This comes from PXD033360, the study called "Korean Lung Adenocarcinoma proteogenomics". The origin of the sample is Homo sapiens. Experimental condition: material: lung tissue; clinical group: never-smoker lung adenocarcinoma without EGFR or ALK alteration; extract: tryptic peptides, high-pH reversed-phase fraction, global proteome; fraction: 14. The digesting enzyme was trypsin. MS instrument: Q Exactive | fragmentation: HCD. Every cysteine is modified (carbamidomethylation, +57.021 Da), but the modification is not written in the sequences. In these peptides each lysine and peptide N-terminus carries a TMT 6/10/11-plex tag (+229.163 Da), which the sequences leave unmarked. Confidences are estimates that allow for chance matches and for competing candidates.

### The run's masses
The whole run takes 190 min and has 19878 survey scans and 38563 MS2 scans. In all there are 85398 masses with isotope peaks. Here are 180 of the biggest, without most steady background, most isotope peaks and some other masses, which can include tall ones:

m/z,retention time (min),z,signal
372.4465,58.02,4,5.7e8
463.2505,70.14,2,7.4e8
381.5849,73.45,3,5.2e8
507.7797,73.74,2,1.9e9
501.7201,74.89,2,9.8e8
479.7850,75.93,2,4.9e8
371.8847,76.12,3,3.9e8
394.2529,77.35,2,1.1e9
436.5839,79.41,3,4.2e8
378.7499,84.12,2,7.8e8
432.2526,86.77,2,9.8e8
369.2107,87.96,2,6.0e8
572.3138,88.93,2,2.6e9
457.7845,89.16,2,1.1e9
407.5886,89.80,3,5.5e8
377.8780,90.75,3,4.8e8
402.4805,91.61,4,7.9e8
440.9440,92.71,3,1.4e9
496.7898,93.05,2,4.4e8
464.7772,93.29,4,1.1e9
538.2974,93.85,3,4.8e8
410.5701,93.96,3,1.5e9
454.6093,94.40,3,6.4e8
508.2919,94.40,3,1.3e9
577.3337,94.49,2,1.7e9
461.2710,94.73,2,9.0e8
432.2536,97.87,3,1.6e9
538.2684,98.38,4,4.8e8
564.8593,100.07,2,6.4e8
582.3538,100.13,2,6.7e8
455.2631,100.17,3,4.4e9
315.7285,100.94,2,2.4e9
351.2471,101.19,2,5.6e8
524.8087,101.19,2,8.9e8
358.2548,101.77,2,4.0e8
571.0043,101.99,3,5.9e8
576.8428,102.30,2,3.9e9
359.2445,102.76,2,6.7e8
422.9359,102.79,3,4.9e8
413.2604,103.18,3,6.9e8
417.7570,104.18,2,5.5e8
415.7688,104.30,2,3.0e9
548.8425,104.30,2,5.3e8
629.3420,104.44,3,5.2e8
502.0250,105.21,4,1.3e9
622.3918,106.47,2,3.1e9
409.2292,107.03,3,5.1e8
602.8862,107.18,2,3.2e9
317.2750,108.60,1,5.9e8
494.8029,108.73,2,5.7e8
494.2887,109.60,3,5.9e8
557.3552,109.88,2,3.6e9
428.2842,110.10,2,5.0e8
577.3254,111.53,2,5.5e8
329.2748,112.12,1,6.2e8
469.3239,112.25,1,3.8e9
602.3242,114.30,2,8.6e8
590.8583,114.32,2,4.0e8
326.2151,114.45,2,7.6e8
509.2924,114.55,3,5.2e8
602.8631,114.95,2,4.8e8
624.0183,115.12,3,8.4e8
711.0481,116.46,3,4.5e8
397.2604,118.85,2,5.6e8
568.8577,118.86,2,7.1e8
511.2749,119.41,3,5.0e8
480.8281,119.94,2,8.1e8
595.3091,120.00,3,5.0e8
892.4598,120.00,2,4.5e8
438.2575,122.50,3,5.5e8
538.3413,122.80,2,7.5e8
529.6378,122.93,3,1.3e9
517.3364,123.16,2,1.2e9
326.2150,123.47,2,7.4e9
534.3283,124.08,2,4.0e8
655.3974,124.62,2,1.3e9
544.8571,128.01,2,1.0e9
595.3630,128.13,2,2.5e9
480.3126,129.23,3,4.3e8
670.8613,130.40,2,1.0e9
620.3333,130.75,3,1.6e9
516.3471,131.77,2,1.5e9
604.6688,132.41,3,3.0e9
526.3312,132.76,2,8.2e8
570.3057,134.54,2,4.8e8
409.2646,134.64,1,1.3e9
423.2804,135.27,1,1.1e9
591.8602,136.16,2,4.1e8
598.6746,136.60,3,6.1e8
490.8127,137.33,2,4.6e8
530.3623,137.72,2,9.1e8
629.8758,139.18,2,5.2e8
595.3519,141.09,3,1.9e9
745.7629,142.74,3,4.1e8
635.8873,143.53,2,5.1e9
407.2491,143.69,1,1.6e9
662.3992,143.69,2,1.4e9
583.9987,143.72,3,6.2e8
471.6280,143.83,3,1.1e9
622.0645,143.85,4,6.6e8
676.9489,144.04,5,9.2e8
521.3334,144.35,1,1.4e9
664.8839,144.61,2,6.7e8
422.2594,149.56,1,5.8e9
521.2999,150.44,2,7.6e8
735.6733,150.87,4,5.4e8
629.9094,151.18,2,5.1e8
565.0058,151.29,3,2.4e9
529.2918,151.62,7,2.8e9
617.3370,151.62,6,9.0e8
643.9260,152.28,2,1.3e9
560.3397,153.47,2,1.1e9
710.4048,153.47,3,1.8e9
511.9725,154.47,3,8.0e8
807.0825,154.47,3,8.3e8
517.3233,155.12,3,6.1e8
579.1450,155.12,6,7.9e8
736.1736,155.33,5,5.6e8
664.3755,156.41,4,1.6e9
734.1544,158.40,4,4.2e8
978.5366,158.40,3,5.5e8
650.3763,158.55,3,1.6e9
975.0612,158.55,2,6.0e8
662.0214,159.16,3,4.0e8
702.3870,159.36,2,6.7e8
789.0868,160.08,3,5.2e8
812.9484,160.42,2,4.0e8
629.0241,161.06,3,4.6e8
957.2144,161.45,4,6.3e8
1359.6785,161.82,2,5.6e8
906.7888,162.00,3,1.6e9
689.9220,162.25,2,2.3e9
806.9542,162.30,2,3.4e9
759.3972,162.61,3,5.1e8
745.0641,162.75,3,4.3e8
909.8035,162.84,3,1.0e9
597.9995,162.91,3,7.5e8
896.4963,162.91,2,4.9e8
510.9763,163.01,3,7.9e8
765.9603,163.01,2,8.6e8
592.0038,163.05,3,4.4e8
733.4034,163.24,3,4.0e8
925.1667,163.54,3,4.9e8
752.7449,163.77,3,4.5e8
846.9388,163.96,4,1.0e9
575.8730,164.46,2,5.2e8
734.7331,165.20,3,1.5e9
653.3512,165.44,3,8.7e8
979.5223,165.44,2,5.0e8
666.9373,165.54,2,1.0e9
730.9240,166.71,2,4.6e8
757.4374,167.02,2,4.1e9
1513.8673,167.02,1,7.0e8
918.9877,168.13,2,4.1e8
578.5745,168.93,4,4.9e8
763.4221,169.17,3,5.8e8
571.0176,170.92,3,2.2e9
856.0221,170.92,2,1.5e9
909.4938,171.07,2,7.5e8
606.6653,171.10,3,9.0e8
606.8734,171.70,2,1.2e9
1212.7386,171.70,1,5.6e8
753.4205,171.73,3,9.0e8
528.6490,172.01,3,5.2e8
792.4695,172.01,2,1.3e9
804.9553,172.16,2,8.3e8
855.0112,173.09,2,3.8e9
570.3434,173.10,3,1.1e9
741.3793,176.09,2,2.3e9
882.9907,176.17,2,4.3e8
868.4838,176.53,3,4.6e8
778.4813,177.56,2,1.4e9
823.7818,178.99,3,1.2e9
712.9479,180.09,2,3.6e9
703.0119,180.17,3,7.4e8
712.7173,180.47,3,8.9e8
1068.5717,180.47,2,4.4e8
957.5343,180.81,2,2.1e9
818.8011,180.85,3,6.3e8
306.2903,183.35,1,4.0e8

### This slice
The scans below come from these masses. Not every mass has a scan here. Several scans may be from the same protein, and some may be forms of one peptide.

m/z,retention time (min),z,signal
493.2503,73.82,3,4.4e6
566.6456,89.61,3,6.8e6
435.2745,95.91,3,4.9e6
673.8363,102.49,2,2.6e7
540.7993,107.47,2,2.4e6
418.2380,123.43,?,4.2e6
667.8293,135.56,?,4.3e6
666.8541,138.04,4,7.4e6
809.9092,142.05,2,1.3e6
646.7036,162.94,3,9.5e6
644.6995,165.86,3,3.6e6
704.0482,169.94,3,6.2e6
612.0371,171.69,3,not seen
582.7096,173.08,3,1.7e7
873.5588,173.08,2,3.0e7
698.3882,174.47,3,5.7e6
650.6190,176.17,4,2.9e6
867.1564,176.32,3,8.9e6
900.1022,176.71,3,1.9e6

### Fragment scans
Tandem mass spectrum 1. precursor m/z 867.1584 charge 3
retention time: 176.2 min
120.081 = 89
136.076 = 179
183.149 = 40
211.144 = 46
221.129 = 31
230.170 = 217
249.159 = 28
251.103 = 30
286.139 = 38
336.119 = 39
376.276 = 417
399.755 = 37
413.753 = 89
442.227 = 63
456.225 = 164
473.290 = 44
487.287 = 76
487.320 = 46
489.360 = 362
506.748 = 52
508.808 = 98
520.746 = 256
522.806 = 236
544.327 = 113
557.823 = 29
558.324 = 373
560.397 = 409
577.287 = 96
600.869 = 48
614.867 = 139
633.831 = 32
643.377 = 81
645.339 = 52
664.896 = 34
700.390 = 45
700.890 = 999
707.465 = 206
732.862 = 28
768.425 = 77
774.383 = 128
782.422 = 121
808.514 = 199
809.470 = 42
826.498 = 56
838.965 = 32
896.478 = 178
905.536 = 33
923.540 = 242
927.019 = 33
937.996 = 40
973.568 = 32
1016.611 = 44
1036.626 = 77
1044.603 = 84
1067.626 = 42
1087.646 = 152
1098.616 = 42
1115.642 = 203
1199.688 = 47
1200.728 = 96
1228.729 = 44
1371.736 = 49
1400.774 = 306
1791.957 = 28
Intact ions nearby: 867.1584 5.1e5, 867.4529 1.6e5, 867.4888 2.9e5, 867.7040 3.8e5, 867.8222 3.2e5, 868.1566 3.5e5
Match: TRPLEFAAIGDYLDTFALK (99%)
Source protein: Sorting nexin-30 (SNX30, Q5VWJ9)
What each peak is:
y1 +K: 376.276
y2 +L: 489.360
y3 +A: 560.397
y4 +F: 707.465
y5 +T: 808.514
y6 +D: 923.540
y7 +L: 1036.626
y8 +Y: 1199.688
y10 +GD: 1371.736
b2 +TR: 487.320
b5 +PLE: 826.498
b5++: 413.753
b6 +F: 973.568
b6++: 487.287
b7 +A: 1044.603
b7++: 522.806
b8 +A: 1115.642
b8++: 558.324
b9 +I: 1228.729
b9++: 614.867
b10++ +G: 643.377
b11 +D: 1400.774
b11++: 700.890
b12++ +Y: 782.422
b13++ +L: 838.965
b14 +D: 1791.957
b14++: 896.478
y6-H2O: 905.536
b5-NH3: 809.470
b8-NH3: 1098.616
b15-H2O++: 937.996
a7: 1016.611
a8: 1087.646
a9: 1200.728
internal-PL-CO: 183.149
internal-PL: 211.144
internal-IGD: 286.139
internal-GDY: 336.119
immonium F: 120.081
immonium Y: 136.076
whole tag: 230.170

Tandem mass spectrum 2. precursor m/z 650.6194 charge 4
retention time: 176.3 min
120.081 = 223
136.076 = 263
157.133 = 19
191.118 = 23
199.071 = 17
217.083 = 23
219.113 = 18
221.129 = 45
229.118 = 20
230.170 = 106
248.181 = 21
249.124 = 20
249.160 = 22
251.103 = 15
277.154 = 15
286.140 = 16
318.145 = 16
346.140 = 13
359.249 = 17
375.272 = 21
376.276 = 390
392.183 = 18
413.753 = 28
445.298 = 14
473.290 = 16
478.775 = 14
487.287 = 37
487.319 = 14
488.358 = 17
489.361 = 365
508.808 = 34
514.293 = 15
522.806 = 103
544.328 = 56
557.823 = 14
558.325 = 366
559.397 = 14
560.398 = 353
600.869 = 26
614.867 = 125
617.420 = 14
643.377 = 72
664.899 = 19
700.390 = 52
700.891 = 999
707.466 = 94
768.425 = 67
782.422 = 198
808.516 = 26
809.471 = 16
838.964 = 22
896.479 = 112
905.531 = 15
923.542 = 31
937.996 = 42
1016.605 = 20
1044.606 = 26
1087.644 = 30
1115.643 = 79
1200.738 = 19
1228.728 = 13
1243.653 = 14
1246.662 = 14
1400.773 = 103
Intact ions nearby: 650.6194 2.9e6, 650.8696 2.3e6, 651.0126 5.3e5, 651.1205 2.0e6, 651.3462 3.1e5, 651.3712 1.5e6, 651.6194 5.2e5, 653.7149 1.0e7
The same neutral mass as scan 1, in a different charge state and at about the same time. Recurring here: scan 1's b13++, b14++, y1, y2, y3, y4, y5 and y6.
Match: TRPLEFAAIGDYLDTFALK (99%)
Source protein: Sorting nexin-30 (SNX30, Q5VWJ9)
What each peak is:
y1 +K: 376.276
y2 +L: 489.361
y3 +A: 560.398
y4 +F: 707.466
y5 +T: 808.516
y6 +D: 923.542
b2 +TR: 487.319
b5++ +PLE: 413.753
b6++ +F: 487.287
b7 +A: 1044.606
b7++: 522.806
b8 +A: 1115.643
b8++: 558.325
b9 +I: 1228.728
b9++: 614.867
b10++ +G: 643.377
b11 +D: 1400.773
b11++: 700.891
b12++ +Y: 782.422
b13++ +L: 838.964
b14++ +D: 896.479
y1-NH3: 359.249
y6-H2O: 905.531
b5-NH3: 809.471
b6-NH3++: 478.775
b7-NH3++: 514.293
b15-H2O++: 937.996
a7: 1016.605
a8: 1087.644
a9: 1200.738
internal-FA-CO: 191.118
internal-DT-H2O: 199.071
internal-DT: 217.083
internal-FA: 219.113
internal-TF-CO: 221.129
internal-LD: 229.118
internal-TF: 249.124
internal-YL-CO: 249.160
internal-YL: 277.154
internal-IGD: 286.140
internal-DYL: 392.183
immonium F: 120.081
immonium Y: 136.076
whole tag: 230.170

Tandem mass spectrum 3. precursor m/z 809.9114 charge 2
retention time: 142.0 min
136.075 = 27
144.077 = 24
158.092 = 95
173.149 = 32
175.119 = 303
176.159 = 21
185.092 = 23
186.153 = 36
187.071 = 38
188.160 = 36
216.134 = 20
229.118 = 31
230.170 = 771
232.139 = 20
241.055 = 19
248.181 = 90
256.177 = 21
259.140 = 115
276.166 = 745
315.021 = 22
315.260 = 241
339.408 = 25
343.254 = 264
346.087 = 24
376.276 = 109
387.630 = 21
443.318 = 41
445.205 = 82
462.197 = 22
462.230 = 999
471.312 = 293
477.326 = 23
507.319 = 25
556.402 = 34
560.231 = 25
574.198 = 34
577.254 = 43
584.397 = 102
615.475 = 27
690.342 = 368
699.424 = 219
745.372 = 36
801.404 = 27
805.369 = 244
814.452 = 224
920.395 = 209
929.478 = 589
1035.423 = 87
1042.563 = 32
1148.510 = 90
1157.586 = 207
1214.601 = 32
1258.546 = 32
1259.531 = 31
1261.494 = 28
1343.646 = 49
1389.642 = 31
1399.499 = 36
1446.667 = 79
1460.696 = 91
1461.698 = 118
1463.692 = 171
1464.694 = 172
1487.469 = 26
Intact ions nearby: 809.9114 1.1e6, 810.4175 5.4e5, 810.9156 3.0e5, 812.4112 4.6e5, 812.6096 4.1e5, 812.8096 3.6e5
Match: LQLDDDIDGETR (99%)
Source protein: Sorting nexin-30 (SNX30, Q5VWJ9)
What each peak is:
y1 +R: 175.119
y2 +T: 276.166
y4 +GE: 462.230
y5 +D: 577.254
y6 +I: 690.342
y7 +D: 805.369
y8 +D: 920.395
y9 +D: 1035.423
y10 +L: 1148.510
b1 +L: 343.254
b2 +Q: 471.312
b3 +L: 584.397
b4 +D: 699.424
b5 +D: 814.452
b6 +D: 929.478
b7 +I: 1042.563
b8 +D: 1157.586
b9 +G: 1214.601
b10 +E: 1343.646
y1-NH3: 158.092
y2-NH3: 259.140
y4-NH3: 445.205
y5-NH3: 560.231
y11-H2O: 1258.546
y11-NH3: 1259.531
a1: 315.260
a2: 443.318
a3: 556.402
precursor-NH3++: 801.404
internal-GE: 187.071
internal-LD: 229.118
internal-DDD: 346.087
whole tag: 230.170

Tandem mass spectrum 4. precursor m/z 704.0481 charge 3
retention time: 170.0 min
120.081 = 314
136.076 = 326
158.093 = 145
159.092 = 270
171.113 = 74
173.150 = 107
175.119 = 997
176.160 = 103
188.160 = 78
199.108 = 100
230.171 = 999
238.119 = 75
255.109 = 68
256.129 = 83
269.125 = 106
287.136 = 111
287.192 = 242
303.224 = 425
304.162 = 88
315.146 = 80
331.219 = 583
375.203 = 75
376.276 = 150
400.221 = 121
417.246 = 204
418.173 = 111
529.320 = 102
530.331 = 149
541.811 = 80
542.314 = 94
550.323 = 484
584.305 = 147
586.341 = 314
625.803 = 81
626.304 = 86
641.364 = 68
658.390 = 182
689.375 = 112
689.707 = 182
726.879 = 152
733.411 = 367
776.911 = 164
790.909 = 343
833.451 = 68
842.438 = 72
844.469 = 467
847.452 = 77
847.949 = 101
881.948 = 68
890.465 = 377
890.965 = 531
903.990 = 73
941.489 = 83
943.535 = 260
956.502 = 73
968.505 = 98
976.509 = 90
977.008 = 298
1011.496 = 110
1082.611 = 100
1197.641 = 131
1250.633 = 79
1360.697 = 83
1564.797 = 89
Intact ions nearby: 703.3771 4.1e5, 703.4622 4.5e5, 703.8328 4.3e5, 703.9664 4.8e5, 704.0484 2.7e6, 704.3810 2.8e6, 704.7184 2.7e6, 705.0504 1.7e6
Match: TPTGFYDRVWQILER (99%)
Source protein: Phosphorylase b kinase regulatory subunit beta (PHKB, Q93100)
What each peak is:
y1 +R: 175.119
y2 +E: 304.162
y3 +L: 417.246
y4 +I: 530.331
y5 +Q: 658.390
y6 +W: 844.469
y7 +V: 943.535
y8++ +R: 550.323
y10++ +YD: 689.375
y14++: 890.465
b1 +T: 331.219
b3 +PT: 529.320
b4 +G: 586.341
b5 +F: 733.411
b7 +YD: 1011.496
b8++ +R: 584.305
b10++ +VW: 726.879
b11++ +Q: 790.909
b12++ +I: 847.452
b13++ +L: 903.990
b14++ +E: 968.505
y1-NH3: 158.093
y2-NH3: 287.136
y3-NH3: 400.221
y5-NH3: 641.364
y8-NH3: 1082.611
y8-NH3++: 541.811
y9-NH3: 1197.641
y10-NH3: 1360.697
y12-NH3: 1564.797
y14-NH3++: 881.948
a1: 303.224
internal-PT-CO: 171.113
internal-PT: 199.108
internal-PTG-H2O: 238.119
internal-PTG: 256.129
internal-WQ: 315.146
immonium F: 120.081
immonium Y: 136.076
immonium W: 159.092
whole tag: 230.171
y8-NH3++ isotope: 542.314
b12++ isotope: 847.949
y14++ isotope: 890.965

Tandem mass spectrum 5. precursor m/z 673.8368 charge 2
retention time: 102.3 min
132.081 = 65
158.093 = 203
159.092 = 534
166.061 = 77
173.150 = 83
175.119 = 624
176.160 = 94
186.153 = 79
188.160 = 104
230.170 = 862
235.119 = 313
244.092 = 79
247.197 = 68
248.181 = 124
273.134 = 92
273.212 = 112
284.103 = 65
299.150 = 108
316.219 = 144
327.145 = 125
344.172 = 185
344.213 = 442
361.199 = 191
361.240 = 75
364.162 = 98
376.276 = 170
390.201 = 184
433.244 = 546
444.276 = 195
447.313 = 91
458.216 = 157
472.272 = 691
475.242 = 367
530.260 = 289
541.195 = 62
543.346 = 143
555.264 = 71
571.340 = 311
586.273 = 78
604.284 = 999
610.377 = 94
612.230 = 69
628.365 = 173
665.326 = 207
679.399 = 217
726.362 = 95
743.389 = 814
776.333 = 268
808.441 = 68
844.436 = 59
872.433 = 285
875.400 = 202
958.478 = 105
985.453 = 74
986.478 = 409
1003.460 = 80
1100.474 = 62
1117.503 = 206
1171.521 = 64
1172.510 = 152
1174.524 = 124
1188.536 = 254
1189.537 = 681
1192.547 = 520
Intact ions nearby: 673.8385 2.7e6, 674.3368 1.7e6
Match: NQVGDENWR (99%)
Source protein: Transportin-1 (TNPO1, Q92973)
What each peak is:
y1 +R: 175.119
y2 +W: 361.199
y3 +N: 475.242
y4 +E: 604.284
y6 +GD: 776.333
y7 +V: 875.400
y8 +Q: 1003.460
b1 +N: 344.213
b2 +Q: 472.272
b3 +V: 571.340
b4 +G: 628.365
b5 +D: 743.389
b6 +E: 872.433
b7 +N: 986.478
y1-NH3: 158.093
y2-NH3: 344.172
y3-NH3: 458.216
y4-H2O: 586.273
y8-H2O: 985.453
b5-NH3: 726.362
a1: 316.219
a2: 444.276
a3: 543.346
a6: 844.436
a7: 958.478
precursor-NH3++: 665.326
internal-EN: 244.092
immonium W: 159.092
whole tag: 230.170

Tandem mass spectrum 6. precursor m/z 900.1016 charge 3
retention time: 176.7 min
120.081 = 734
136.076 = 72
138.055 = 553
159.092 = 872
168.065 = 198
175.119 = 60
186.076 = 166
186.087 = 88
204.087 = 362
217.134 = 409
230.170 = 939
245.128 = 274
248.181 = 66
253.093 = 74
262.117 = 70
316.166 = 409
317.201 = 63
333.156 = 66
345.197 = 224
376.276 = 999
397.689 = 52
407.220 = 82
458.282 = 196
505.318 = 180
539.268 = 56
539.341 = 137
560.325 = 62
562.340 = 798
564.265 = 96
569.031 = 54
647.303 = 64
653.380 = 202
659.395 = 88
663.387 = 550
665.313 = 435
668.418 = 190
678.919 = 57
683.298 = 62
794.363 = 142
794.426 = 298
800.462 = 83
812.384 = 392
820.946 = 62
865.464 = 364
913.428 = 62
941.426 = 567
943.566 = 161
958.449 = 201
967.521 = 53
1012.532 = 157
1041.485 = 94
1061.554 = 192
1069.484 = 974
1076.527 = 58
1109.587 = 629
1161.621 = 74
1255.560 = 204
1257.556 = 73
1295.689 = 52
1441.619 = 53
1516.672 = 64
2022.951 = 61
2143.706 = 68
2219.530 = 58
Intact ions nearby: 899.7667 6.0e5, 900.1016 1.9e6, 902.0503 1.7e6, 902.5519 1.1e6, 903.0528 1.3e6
Match: SCSTFEQWFNAPFAMTGEK selected as M+2 (98%)
Source protein: SWI/SNF-related matrix-associated actin-dependent regulator of chromatin subfamily A member 4 (SMARCA4, P51532)
What each peak is:
y1 +K: 376.276
y2 +E: 505.318
y3 +G: 562.340
y4 +T: 663.387
y5 +M: 794.426
y6 +A: 865.464
y7 +F: 1012.532
y8 +P: 1109.587
b1 +S: 317.201
b3 +CS: 564.265
b4 +T: 665.313
b5 +F: 812.384
b6 +E: 941.426
b7 +Q: 1069.484
b8 +W: 1255.560
b10 +FN: 1516.672
b4-H2O: 647.303
b5-H2O: 794.363
a6: 913.428
a7: 1041.485
internal-NA: 186.087
internal-PF-CO: 217.134
internal-PF: 245.128
internal-FN: 262.117
internal-APF: 316.166
internal-FNA: 333.156
immonium F: 120.081
immonium W: 159.092
whole tag: 230.170

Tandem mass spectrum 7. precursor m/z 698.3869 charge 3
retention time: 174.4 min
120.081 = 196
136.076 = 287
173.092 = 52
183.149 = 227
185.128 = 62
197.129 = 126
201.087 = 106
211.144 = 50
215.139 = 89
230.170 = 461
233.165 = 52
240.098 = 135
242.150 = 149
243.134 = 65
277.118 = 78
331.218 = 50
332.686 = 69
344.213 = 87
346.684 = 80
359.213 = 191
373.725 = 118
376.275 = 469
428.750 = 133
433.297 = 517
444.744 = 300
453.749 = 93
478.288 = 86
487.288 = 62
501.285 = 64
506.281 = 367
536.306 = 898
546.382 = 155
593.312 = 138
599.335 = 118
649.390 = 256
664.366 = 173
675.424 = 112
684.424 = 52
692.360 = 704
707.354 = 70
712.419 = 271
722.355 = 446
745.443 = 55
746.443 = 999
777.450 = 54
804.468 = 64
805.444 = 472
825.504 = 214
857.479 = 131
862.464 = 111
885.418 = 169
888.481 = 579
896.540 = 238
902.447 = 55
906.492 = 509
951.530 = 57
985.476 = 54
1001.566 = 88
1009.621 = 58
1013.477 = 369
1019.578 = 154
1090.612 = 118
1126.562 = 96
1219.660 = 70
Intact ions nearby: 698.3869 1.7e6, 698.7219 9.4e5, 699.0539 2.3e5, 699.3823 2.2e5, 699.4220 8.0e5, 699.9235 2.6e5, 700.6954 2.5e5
Match: EFWLTLAEQPICK (99%)
Source protein: Transportin-1 (TNPO1, Q92973) (or a close relative)
What each peak is:
y1 +K: 376.275
y2 +C: 536.306
y3 +I: 649.390
y4 +P: 746.443
y4++: 373.725
b1 +E: 359.213
b2 +F: 506.281
b3 +W: 692.360
b4 +L: 805.444
b5 +T: 906.492
b6 +L: 1019.578
b7 +A: 1090.612
b8 +E: 1219.660
y5-NH3: 857.479
b5-H2O: 888.481
b6-H2O: 1001.566
a1: 331.218
a2: 478.288
a3: 664.366
a4: 777.450
internal-AE-CO: 173.092
internal-PI-CO: 183.149
internal-LA: 185.128
internal-LT-H2O: 197.129
internal-AE: 201.087
internal-PI: 211.144
internal-LT: 215.139
immonium F: 120.081
whole tag: 230.170

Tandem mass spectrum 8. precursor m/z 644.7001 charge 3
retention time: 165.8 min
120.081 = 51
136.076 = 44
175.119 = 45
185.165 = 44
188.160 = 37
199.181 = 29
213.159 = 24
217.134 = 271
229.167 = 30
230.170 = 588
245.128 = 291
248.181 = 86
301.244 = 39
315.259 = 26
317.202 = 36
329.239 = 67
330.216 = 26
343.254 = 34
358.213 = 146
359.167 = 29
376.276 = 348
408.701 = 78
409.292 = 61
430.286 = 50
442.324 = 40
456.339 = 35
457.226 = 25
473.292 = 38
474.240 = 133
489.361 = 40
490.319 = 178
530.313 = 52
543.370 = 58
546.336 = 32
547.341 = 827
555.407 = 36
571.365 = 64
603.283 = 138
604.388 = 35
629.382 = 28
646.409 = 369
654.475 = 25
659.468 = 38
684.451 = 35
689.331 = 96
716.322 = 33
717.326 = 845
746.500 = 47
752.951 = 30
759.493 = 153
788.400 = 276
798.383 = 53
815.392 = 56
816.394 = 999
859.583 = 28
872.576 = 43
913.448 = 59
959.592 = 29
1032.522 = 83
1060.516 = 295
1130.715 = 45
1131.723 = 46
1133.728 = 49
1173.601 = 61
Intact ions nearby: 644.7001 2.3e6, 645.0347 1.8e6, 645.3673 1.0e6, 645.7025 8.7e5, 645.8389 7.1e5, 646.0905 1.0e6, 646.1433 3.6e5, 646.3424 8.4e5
Match: EDENVPFLLVGNK (99%)
Source protein: Ras-related protein Ral-A (RALA, P11233)
What each peak is:
y1 +K: 376.276
y2 +N: 490.319
y3 +G: 547.341
y4 +V: 646.409
y5 +L: 759.493
y6 +L: 872.576
b2 +ED: 474.240
b3 +E: 603.283
b4 +N: 717.326
b5 +V: 816.394
b6 +P: 913.448
b7 +F: 1060.516
b8 +L: 1173.601
y2-NH3: 473.292
y3-NH3: 530.313
y4-NH3: 629.382
b5-H2O: 798.383
a4: 689.331
a5: 788.400
a7: 1032.522
internal-LV-CO: 185.165
internal-LV: 213.159
internal-PF-CO: 217.134
internal-PF: 245.128
internal-PFL: 358.213
immonium F: 120.081
whole tag: 230.170

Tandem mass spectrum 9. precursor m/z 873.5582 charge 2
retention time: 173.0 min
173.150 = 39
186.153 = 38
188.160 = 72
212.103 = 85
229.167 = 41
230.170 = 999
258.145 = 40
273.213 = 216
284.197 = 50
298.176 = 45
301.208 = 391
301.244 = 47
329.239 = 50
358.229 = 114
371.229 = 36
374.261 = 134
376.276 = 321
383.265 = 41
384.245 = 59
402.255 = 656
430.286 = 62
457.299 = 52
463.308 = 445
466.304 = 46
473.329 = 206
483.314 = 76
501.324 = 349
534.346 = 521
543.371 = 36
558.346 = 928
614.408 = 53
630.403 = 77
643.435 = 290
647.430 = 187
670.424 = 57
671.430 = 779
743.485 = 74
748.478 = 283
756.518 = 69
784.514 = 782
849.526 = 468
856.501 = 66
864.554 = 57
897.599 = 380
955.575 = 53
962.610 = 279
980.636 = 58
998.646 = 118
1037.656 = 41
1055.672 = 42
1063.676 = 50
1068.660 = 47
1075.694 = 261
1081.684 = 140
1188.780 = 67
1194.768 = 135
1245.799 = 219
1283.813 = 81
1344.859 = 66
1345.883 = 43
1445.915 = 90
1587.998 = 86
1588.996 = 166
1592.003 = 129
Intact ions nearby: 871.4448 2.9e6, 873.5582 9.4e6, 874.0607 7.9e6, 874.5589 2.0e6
Match: ATVGILITTIASK (99%)
Source protein: Transportin-1 (TNPO1, Q92973)
What each peak is:
y1 +K: 376.276
y2 +S: 463.308
y3 +A: 534.346
y4 +I: 647.430
y5 +T: 748.478
y6 +T: 849.526
y7 +I: 962.610
y8 +L: 1075.694
y9 +I: 1188.780
y10 +G: 1245.799
y11 +V: 1344.859
y12 +T: 1445.915
b1 +A: 301.208
b2 +T: 402.255
b3 +V: 501.324
b4 +G: 558.346
b5 +I: 671.430
b6 +L: 784.514
b7 +I: 897.599
b8 +T: 998.646
b11 +TIA: 1283.813
y4-NH3: 630.403
b2-H2O: 384.245
b3-H2O: 483.314
b8-H2O: 980.636
b9-H2O: 1081.684
b10-H2O: 1194.768
a1: 273.213
a2: 374.261
a3: 473.329
a5: 643.435
a6: 756.518
precursor-H2O++: 864.554
internal-TVG: 258.145
internal-GIL: 284.197
internal-TVGI: 371.229
internal-VGIL: 383.265
whole tag: 230.170

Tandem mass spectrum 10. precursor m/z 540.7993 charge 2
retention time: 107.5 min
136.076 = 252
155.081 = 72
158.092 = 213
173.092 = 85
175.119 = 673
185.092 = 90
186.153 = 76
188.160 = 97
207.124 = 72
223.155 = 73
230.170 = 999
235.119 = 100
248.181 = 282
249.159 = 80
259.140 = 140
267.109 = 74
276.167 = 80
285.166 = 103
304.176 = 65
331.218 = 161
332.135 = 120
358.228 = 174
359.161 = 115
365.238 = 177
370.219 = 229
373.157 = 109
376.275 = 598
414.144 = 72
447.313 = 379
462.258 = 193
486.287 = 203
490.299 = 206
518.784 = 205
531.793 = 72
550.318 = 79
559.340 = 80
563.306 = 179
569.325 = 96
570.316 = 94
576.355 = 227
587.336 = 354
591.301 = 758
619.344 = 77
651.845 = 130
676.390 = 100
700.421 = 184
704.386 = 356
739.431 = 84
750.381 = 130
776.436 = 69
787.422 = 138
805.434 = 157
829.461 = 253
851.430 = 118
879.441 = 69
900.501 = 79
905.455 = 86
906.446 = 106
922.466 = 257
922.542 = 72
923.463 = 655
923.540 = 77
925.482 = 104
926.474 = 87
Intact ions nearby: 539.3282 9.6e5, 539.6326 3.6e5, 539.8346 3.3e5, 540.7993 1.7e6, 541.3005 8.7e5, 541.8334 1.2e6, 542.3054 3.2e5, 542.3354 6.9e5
Match: TMELTTR (99%)
Source protein: Aquaporin-5 (AQP5, P55064)
What each peak is:
y1 +R: 175.119
y2 +T: 276.167
y4 +LT: 490.299
y5 +E: 619.344
y6 +M: 750.381
b1 +T: 331.218
b2 +M: 462.258
b3 +E: 591.301
b4 +L: 704.386
b5 +T: 805.434
y1-NH3: 158.092
y2-NH3: 259.140
b5-H2O: 787.422
a3: 563.306
a4: 676.390
precursor-H2O++: 531.793
whole tag: 230.170

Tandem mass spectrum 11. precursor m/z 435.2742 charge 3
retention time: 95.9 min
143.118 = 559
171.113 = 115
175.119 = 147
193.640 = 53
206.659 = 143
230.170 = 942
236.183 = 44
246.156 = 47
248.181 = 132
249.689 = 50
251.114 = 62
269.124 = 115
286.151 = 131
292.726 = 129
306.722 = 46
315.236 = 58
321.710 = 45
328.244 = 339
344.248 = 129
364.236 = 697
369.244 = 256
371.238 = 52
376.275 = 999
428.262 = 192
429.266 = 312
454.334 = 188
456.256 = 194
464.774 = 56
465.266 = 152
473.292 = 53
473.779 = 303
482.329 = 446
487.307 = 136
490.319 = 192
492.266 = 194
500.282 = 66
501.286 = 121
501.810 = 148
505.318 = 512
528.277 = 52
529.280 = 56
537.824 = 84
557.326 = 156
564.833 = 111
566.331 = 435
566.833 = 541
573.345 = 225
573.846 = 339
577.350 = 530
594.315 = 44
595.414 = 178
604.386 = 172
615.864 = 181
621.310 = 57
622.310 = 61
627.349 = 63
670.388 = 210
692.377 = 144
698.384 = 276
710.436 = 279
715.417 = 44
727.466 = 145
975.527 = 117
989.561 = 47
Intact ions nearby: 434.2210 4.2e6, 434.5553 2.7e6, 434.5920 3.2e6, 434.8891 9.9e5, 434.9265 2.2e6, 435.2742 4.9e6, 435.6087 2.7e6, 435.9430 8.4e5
Match: RILDSNK (98%)
Source protein: Transportin-1 (TNPO1, Q92973)
What each peak is:
y1 +K: 376.275
y2 +N: 490.319
y3 +S: 577.350
y4 +D: 692.377
b1++ +R: 193.640
b3++ +IL: 306.722
b4 +D: 727.466
b4++: 364.236
b6++ +SN: 464.774
y2-NH3: 473.292
b2-NH3: 482.329
b3-NH3: 595.414
b4-NH3: 710.436
b6-NH3++: 456.256
precursor-H2O+++: 429.266
whole tag: 230.170

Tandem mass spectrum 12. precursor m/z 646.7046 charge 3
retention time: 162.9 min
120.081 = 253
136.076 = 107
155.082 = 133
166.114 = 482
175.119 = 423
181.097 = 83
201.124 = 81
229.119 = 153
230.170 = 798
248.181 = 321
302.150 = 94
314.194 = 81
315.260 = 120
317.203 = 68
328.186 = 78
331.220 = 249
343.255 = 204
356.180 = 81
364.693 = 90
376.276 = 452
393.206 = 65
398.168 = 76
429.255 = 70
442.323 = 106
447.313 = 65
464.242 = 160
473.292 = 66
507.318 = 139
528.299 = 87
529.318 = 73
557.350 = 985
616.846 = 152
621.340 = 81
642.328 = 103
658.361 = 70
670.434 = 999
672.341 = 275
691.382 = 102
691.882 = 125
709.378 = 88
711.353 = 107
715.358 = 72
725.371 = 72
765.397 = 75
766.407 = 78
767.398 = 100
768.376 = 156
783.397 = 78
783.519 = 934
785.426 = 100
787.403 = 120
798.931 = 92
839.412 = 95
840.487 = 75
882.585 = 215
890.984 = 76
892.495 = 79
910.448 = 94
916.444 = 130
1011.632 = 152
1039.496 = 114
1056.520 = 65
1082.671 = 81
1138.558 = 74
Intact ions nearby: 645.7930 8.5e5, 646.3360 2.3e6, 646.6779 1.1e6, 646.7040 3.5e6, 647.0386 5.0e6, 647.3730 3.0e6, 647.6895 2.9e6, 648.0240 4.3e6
Match: IVDLLVEAAGPGQDRR (99%)
Source protein: Cytosolic endo-beta-N-acetylglucosaminidase (ENGASE, Q8NFI3)
What each peak is:
y1 +R: 175.119
y2 +R: 331.220
y2++: 166.114
y6++: 364.693
y7++ +G: 393.206
y9++ +AA: 464.242
y10 +E: 1056.520
y13++ +LLV: 691.382
b1 +I: 343.255
b2 +V: 442.323
b3 +D: 557.350
b4 +L: 670.434
b5 +L: 783.519
b6 +V: 882.585
b7 +E: 1011.632
b8 +A: 1082.671
y2-NH3: 314.194
y6-NH3: 711.353
y6-NH3++: 356.180
y7-H2O: 767.398
y7-NH3: 768.376
y8-NH3: 839.412
y9-NH3: 910.448
y10-NH3: 1039.496
y11-NH3: 1138.558
a1: 315.260
internal-GP: 155.082
internal-DL-CO: 201.124
internal-DL: 229.119
internal-VDL: 328.186
internal-PGQD: 398.168
whole tag: 230.170
y13++ isotope: 691.882

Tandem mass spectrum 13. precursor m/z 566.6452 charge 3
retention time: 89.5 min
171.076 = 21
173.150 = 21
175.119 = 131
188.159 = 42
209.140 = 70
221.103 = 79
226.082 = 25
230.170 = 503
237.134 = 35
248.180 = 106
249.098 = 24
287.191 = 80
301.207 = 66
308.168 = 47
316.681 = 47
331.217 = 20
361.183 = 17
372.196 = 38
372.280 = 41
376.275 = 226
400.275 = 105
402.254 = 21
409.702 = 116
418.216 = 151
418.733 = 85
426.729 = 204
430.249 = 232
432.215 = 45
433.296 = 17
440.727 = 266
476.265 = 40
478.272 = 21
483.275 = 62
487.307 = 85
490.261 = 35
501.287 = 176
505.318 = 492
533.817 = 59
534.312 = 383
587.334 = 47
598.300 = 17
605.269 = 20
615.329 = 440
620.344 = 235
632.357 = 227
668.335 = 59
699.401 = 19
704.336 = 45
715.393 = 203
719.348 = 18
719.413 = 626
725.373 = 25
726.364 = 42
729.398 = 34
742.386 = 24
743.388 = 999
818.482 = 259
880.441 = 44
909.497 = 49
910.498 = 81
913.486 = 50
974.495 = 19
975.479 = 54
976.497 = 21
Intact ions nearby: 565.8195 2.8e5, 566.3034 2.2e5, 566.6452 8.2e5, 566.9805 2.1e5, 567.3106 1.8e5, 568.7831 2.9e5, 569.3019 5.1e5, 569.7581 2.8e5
Match: AEANQHVVDEK (99%)
Source protein: Regulator of G-protein signaling 19 (RGS19, P49795)
What each peak is:
y1 +K: 376.275
y2 +E: 505.318
y3 +D: 620.344
y4 +V: 719.413
y5 +V: 818.482
y6++ +H: 478.272
b1 +A: 301.207
b2 +E: 430.249
b3 +A: 501.287
b4 +N: 615.329
b5 +Q: 743.388
b6 +H: 880.441
b6++: 440.727
b7++ +V: 490.261
y2-H2O: 487.307
b3-H2O: 483.275
b4-NH3: 598.300
b5-H2O: 725.373
b5-NH3: 726.364
b6-NH3++: 432.215
a2: 402.254
a4: 587.334
a5: 715.393
internal-HV-CO: 209.140
internal-HV: 237.134
whole tag: 230.170

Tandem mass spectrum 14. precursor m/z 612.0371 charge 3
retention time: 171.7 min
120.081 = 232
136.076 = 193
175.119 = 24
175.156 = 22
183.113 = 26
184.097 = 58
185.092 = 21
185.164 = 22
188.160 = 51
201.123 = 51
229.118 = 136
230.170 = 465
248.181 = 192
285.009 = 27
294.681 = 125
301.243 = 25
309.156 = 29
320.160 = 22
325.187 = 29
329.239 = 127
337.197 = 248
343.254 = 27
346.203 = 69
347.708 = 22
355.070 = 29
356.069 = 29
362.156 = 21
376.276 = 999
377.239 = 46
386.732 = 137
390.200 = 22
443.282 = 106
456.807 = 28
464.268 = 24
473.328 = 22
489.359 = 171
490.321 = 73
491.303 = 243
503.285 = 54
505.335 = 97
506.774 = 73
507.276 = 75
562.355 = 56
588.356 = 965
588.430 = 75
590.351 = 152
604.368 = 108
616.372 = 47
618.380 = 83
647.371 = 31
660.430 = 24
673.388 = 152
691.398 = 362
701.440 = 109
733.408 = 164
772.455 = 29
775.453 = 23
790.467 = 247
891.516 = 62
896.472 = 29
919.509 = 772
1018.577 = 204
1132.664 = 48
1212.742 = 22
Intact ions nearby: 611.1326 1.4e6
Match: VNFTVEVLLPDK selected as M+2 (99%)
Source protein: SEC14-like protein 2 (SEC14L2, O76054)
What each peak is:
y1 +K: 376.276
y2 +D: 491.303
y3 +P: 588.356
y3++: 294.681
y4 +L: 701.440
b1 +V: 329.239
b2 +N: 443.282
b3 +F: 590.351
b4 +T: 691.398
b5 +V: 790.467
b6 +E: 919.509
b7 +V: 1018.577
b4-H2O: 673.388
b5-H2O: 772.455
a1: 301.243
a3: 562.355
a6: 891.516
internal-TV-H2O: 183.113
internal-TV: 201.123
internal-VE: 229.118
immonium F: 120.081
whole tag: 230.170

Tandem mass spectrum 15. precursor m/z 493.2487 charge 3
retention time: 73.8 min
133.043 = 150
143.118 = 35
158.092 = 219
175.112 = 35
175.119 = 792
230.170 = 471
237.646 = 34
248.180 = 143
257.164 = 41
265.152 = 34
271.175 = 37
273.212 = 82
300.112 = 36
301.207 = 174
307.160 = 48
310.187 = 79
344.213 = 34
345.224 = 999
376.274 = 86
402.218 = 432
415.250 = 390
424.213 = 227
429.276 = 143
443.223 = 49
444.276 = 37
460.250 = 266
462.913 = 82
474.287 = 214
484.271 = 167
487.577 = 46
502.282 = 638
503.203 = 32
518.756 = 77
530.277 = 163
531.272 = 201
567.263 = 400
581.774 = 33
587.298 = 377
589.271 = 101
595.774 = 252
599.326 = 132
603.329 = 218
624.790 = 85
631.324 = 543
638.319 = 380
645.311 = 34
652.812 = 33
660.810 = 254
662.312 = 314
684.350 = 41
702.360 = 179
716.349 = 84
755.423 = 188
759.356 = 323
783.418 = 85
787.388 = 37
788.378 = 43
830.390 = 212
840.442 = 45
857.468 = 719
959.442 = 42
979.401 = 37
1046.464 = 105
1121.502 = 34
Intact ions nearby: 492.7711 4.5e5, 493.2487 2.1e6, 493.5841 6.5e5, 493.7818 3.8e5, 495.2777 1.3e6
Match: ANSEACRDGLR (99%)
Source protein: Bone marrow stromal antigen 2 (BST2, Q10589)
What each peak is:
y1 +R: 175.119
y3 +GL: 345.224
y4 +D: 460.250
y7++ +ACR: 424.213
y10++ +NSE: 589.271
b1 +A: 301.207
b2 +N: 415.250
b3 +S: 502.282
b4 +E: 631.324
b5 +A: 702.360
b8++ +CRD: 567.263
b9++ +G: 595.774
y1-NH3: 158.092
y2-NH3: 271.175
y4-NH3: 443.223
y5-NH3: 599.326
y6-NH3: 759.356
y7-NH3: 830.390
y8-NH3: 959.442
y9-NH3: 1046.464
b3-H2O: 484.271
b5-H2O: 684.350
a1: 273.212
a3: 474.287
a4: 603.329
precursor-NH3+++: 487.577
internal-ACRD: 503.203
immonium C(cam): 133.043
whole tag: 230.170

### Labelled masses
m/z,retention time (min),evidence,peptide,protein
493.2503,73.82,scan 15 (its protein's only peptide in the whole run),ANSEACRDGLR,BST2 (rests on one peptide)
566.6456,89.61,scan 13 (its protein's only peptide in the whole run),AEANQHVVDEK,RGS19 (rests on one peptide)
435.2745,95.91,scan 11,RILDSNK,TNPO1
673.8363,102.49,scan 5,NQVGDENWR,TNPO1
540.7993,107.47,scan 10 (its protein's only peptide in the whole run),TMELTTR,AQP5 (rests on one peptide)
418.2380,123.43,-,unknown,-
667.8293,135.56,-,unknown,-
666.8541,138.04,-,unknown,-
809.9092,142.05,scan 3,LQLDDDIDGETR,SNX30
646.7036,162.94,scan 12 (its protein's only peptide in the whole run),IVDLLVEAAGPGQDRR,ENGASE (rests on one peptide)
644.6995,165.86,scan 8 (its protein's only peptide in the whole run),EDENVPFLLVGNK,RALA (rests on one peptide)
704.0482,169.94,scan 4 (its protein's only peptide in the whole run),TPTGFYDRVWQILER,PHKB (rests on one peptide)
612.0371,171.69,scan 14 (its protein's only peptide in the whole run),VNFTVEVLLPDK selected as M+2,SEC14L2 (rests on one peptide)
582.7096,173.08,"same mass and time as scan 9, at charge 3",ATVGILITTIASK,TNPO1
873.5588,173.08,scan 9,ATVGILITTIASK,TNPO1
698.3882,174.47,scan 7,EFWLTLAEQPICK,TNPO1 (or a close relative)
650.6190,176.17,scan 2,TRPLEFAAIGDYLDTFALK,SNX30
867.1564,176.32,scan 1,TRPLEFAAIGDYLDTFALK,SNX30
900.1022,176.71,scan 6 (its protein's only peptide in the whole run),SCSTFEQWFNAPFAMTGEK selected as M+2,SMARCA4 (rests on one peptide)

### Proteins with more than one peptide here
- Scans 1, 2 and 3: 2 peptides of Sorting nexin-30 (SNX30, Q5VWJ9). These scans cover residues 78-89 and 237-255 of its 437 residues.
- Scans 5, 7, 9 and 11: 4 peptides of Transportin-1 (TNPO1, Q92973). These scans cover residues 116-128, 286-298, 496-502 and 870-878 of its 898 residues. 1 of the peptides could also come from a close relative.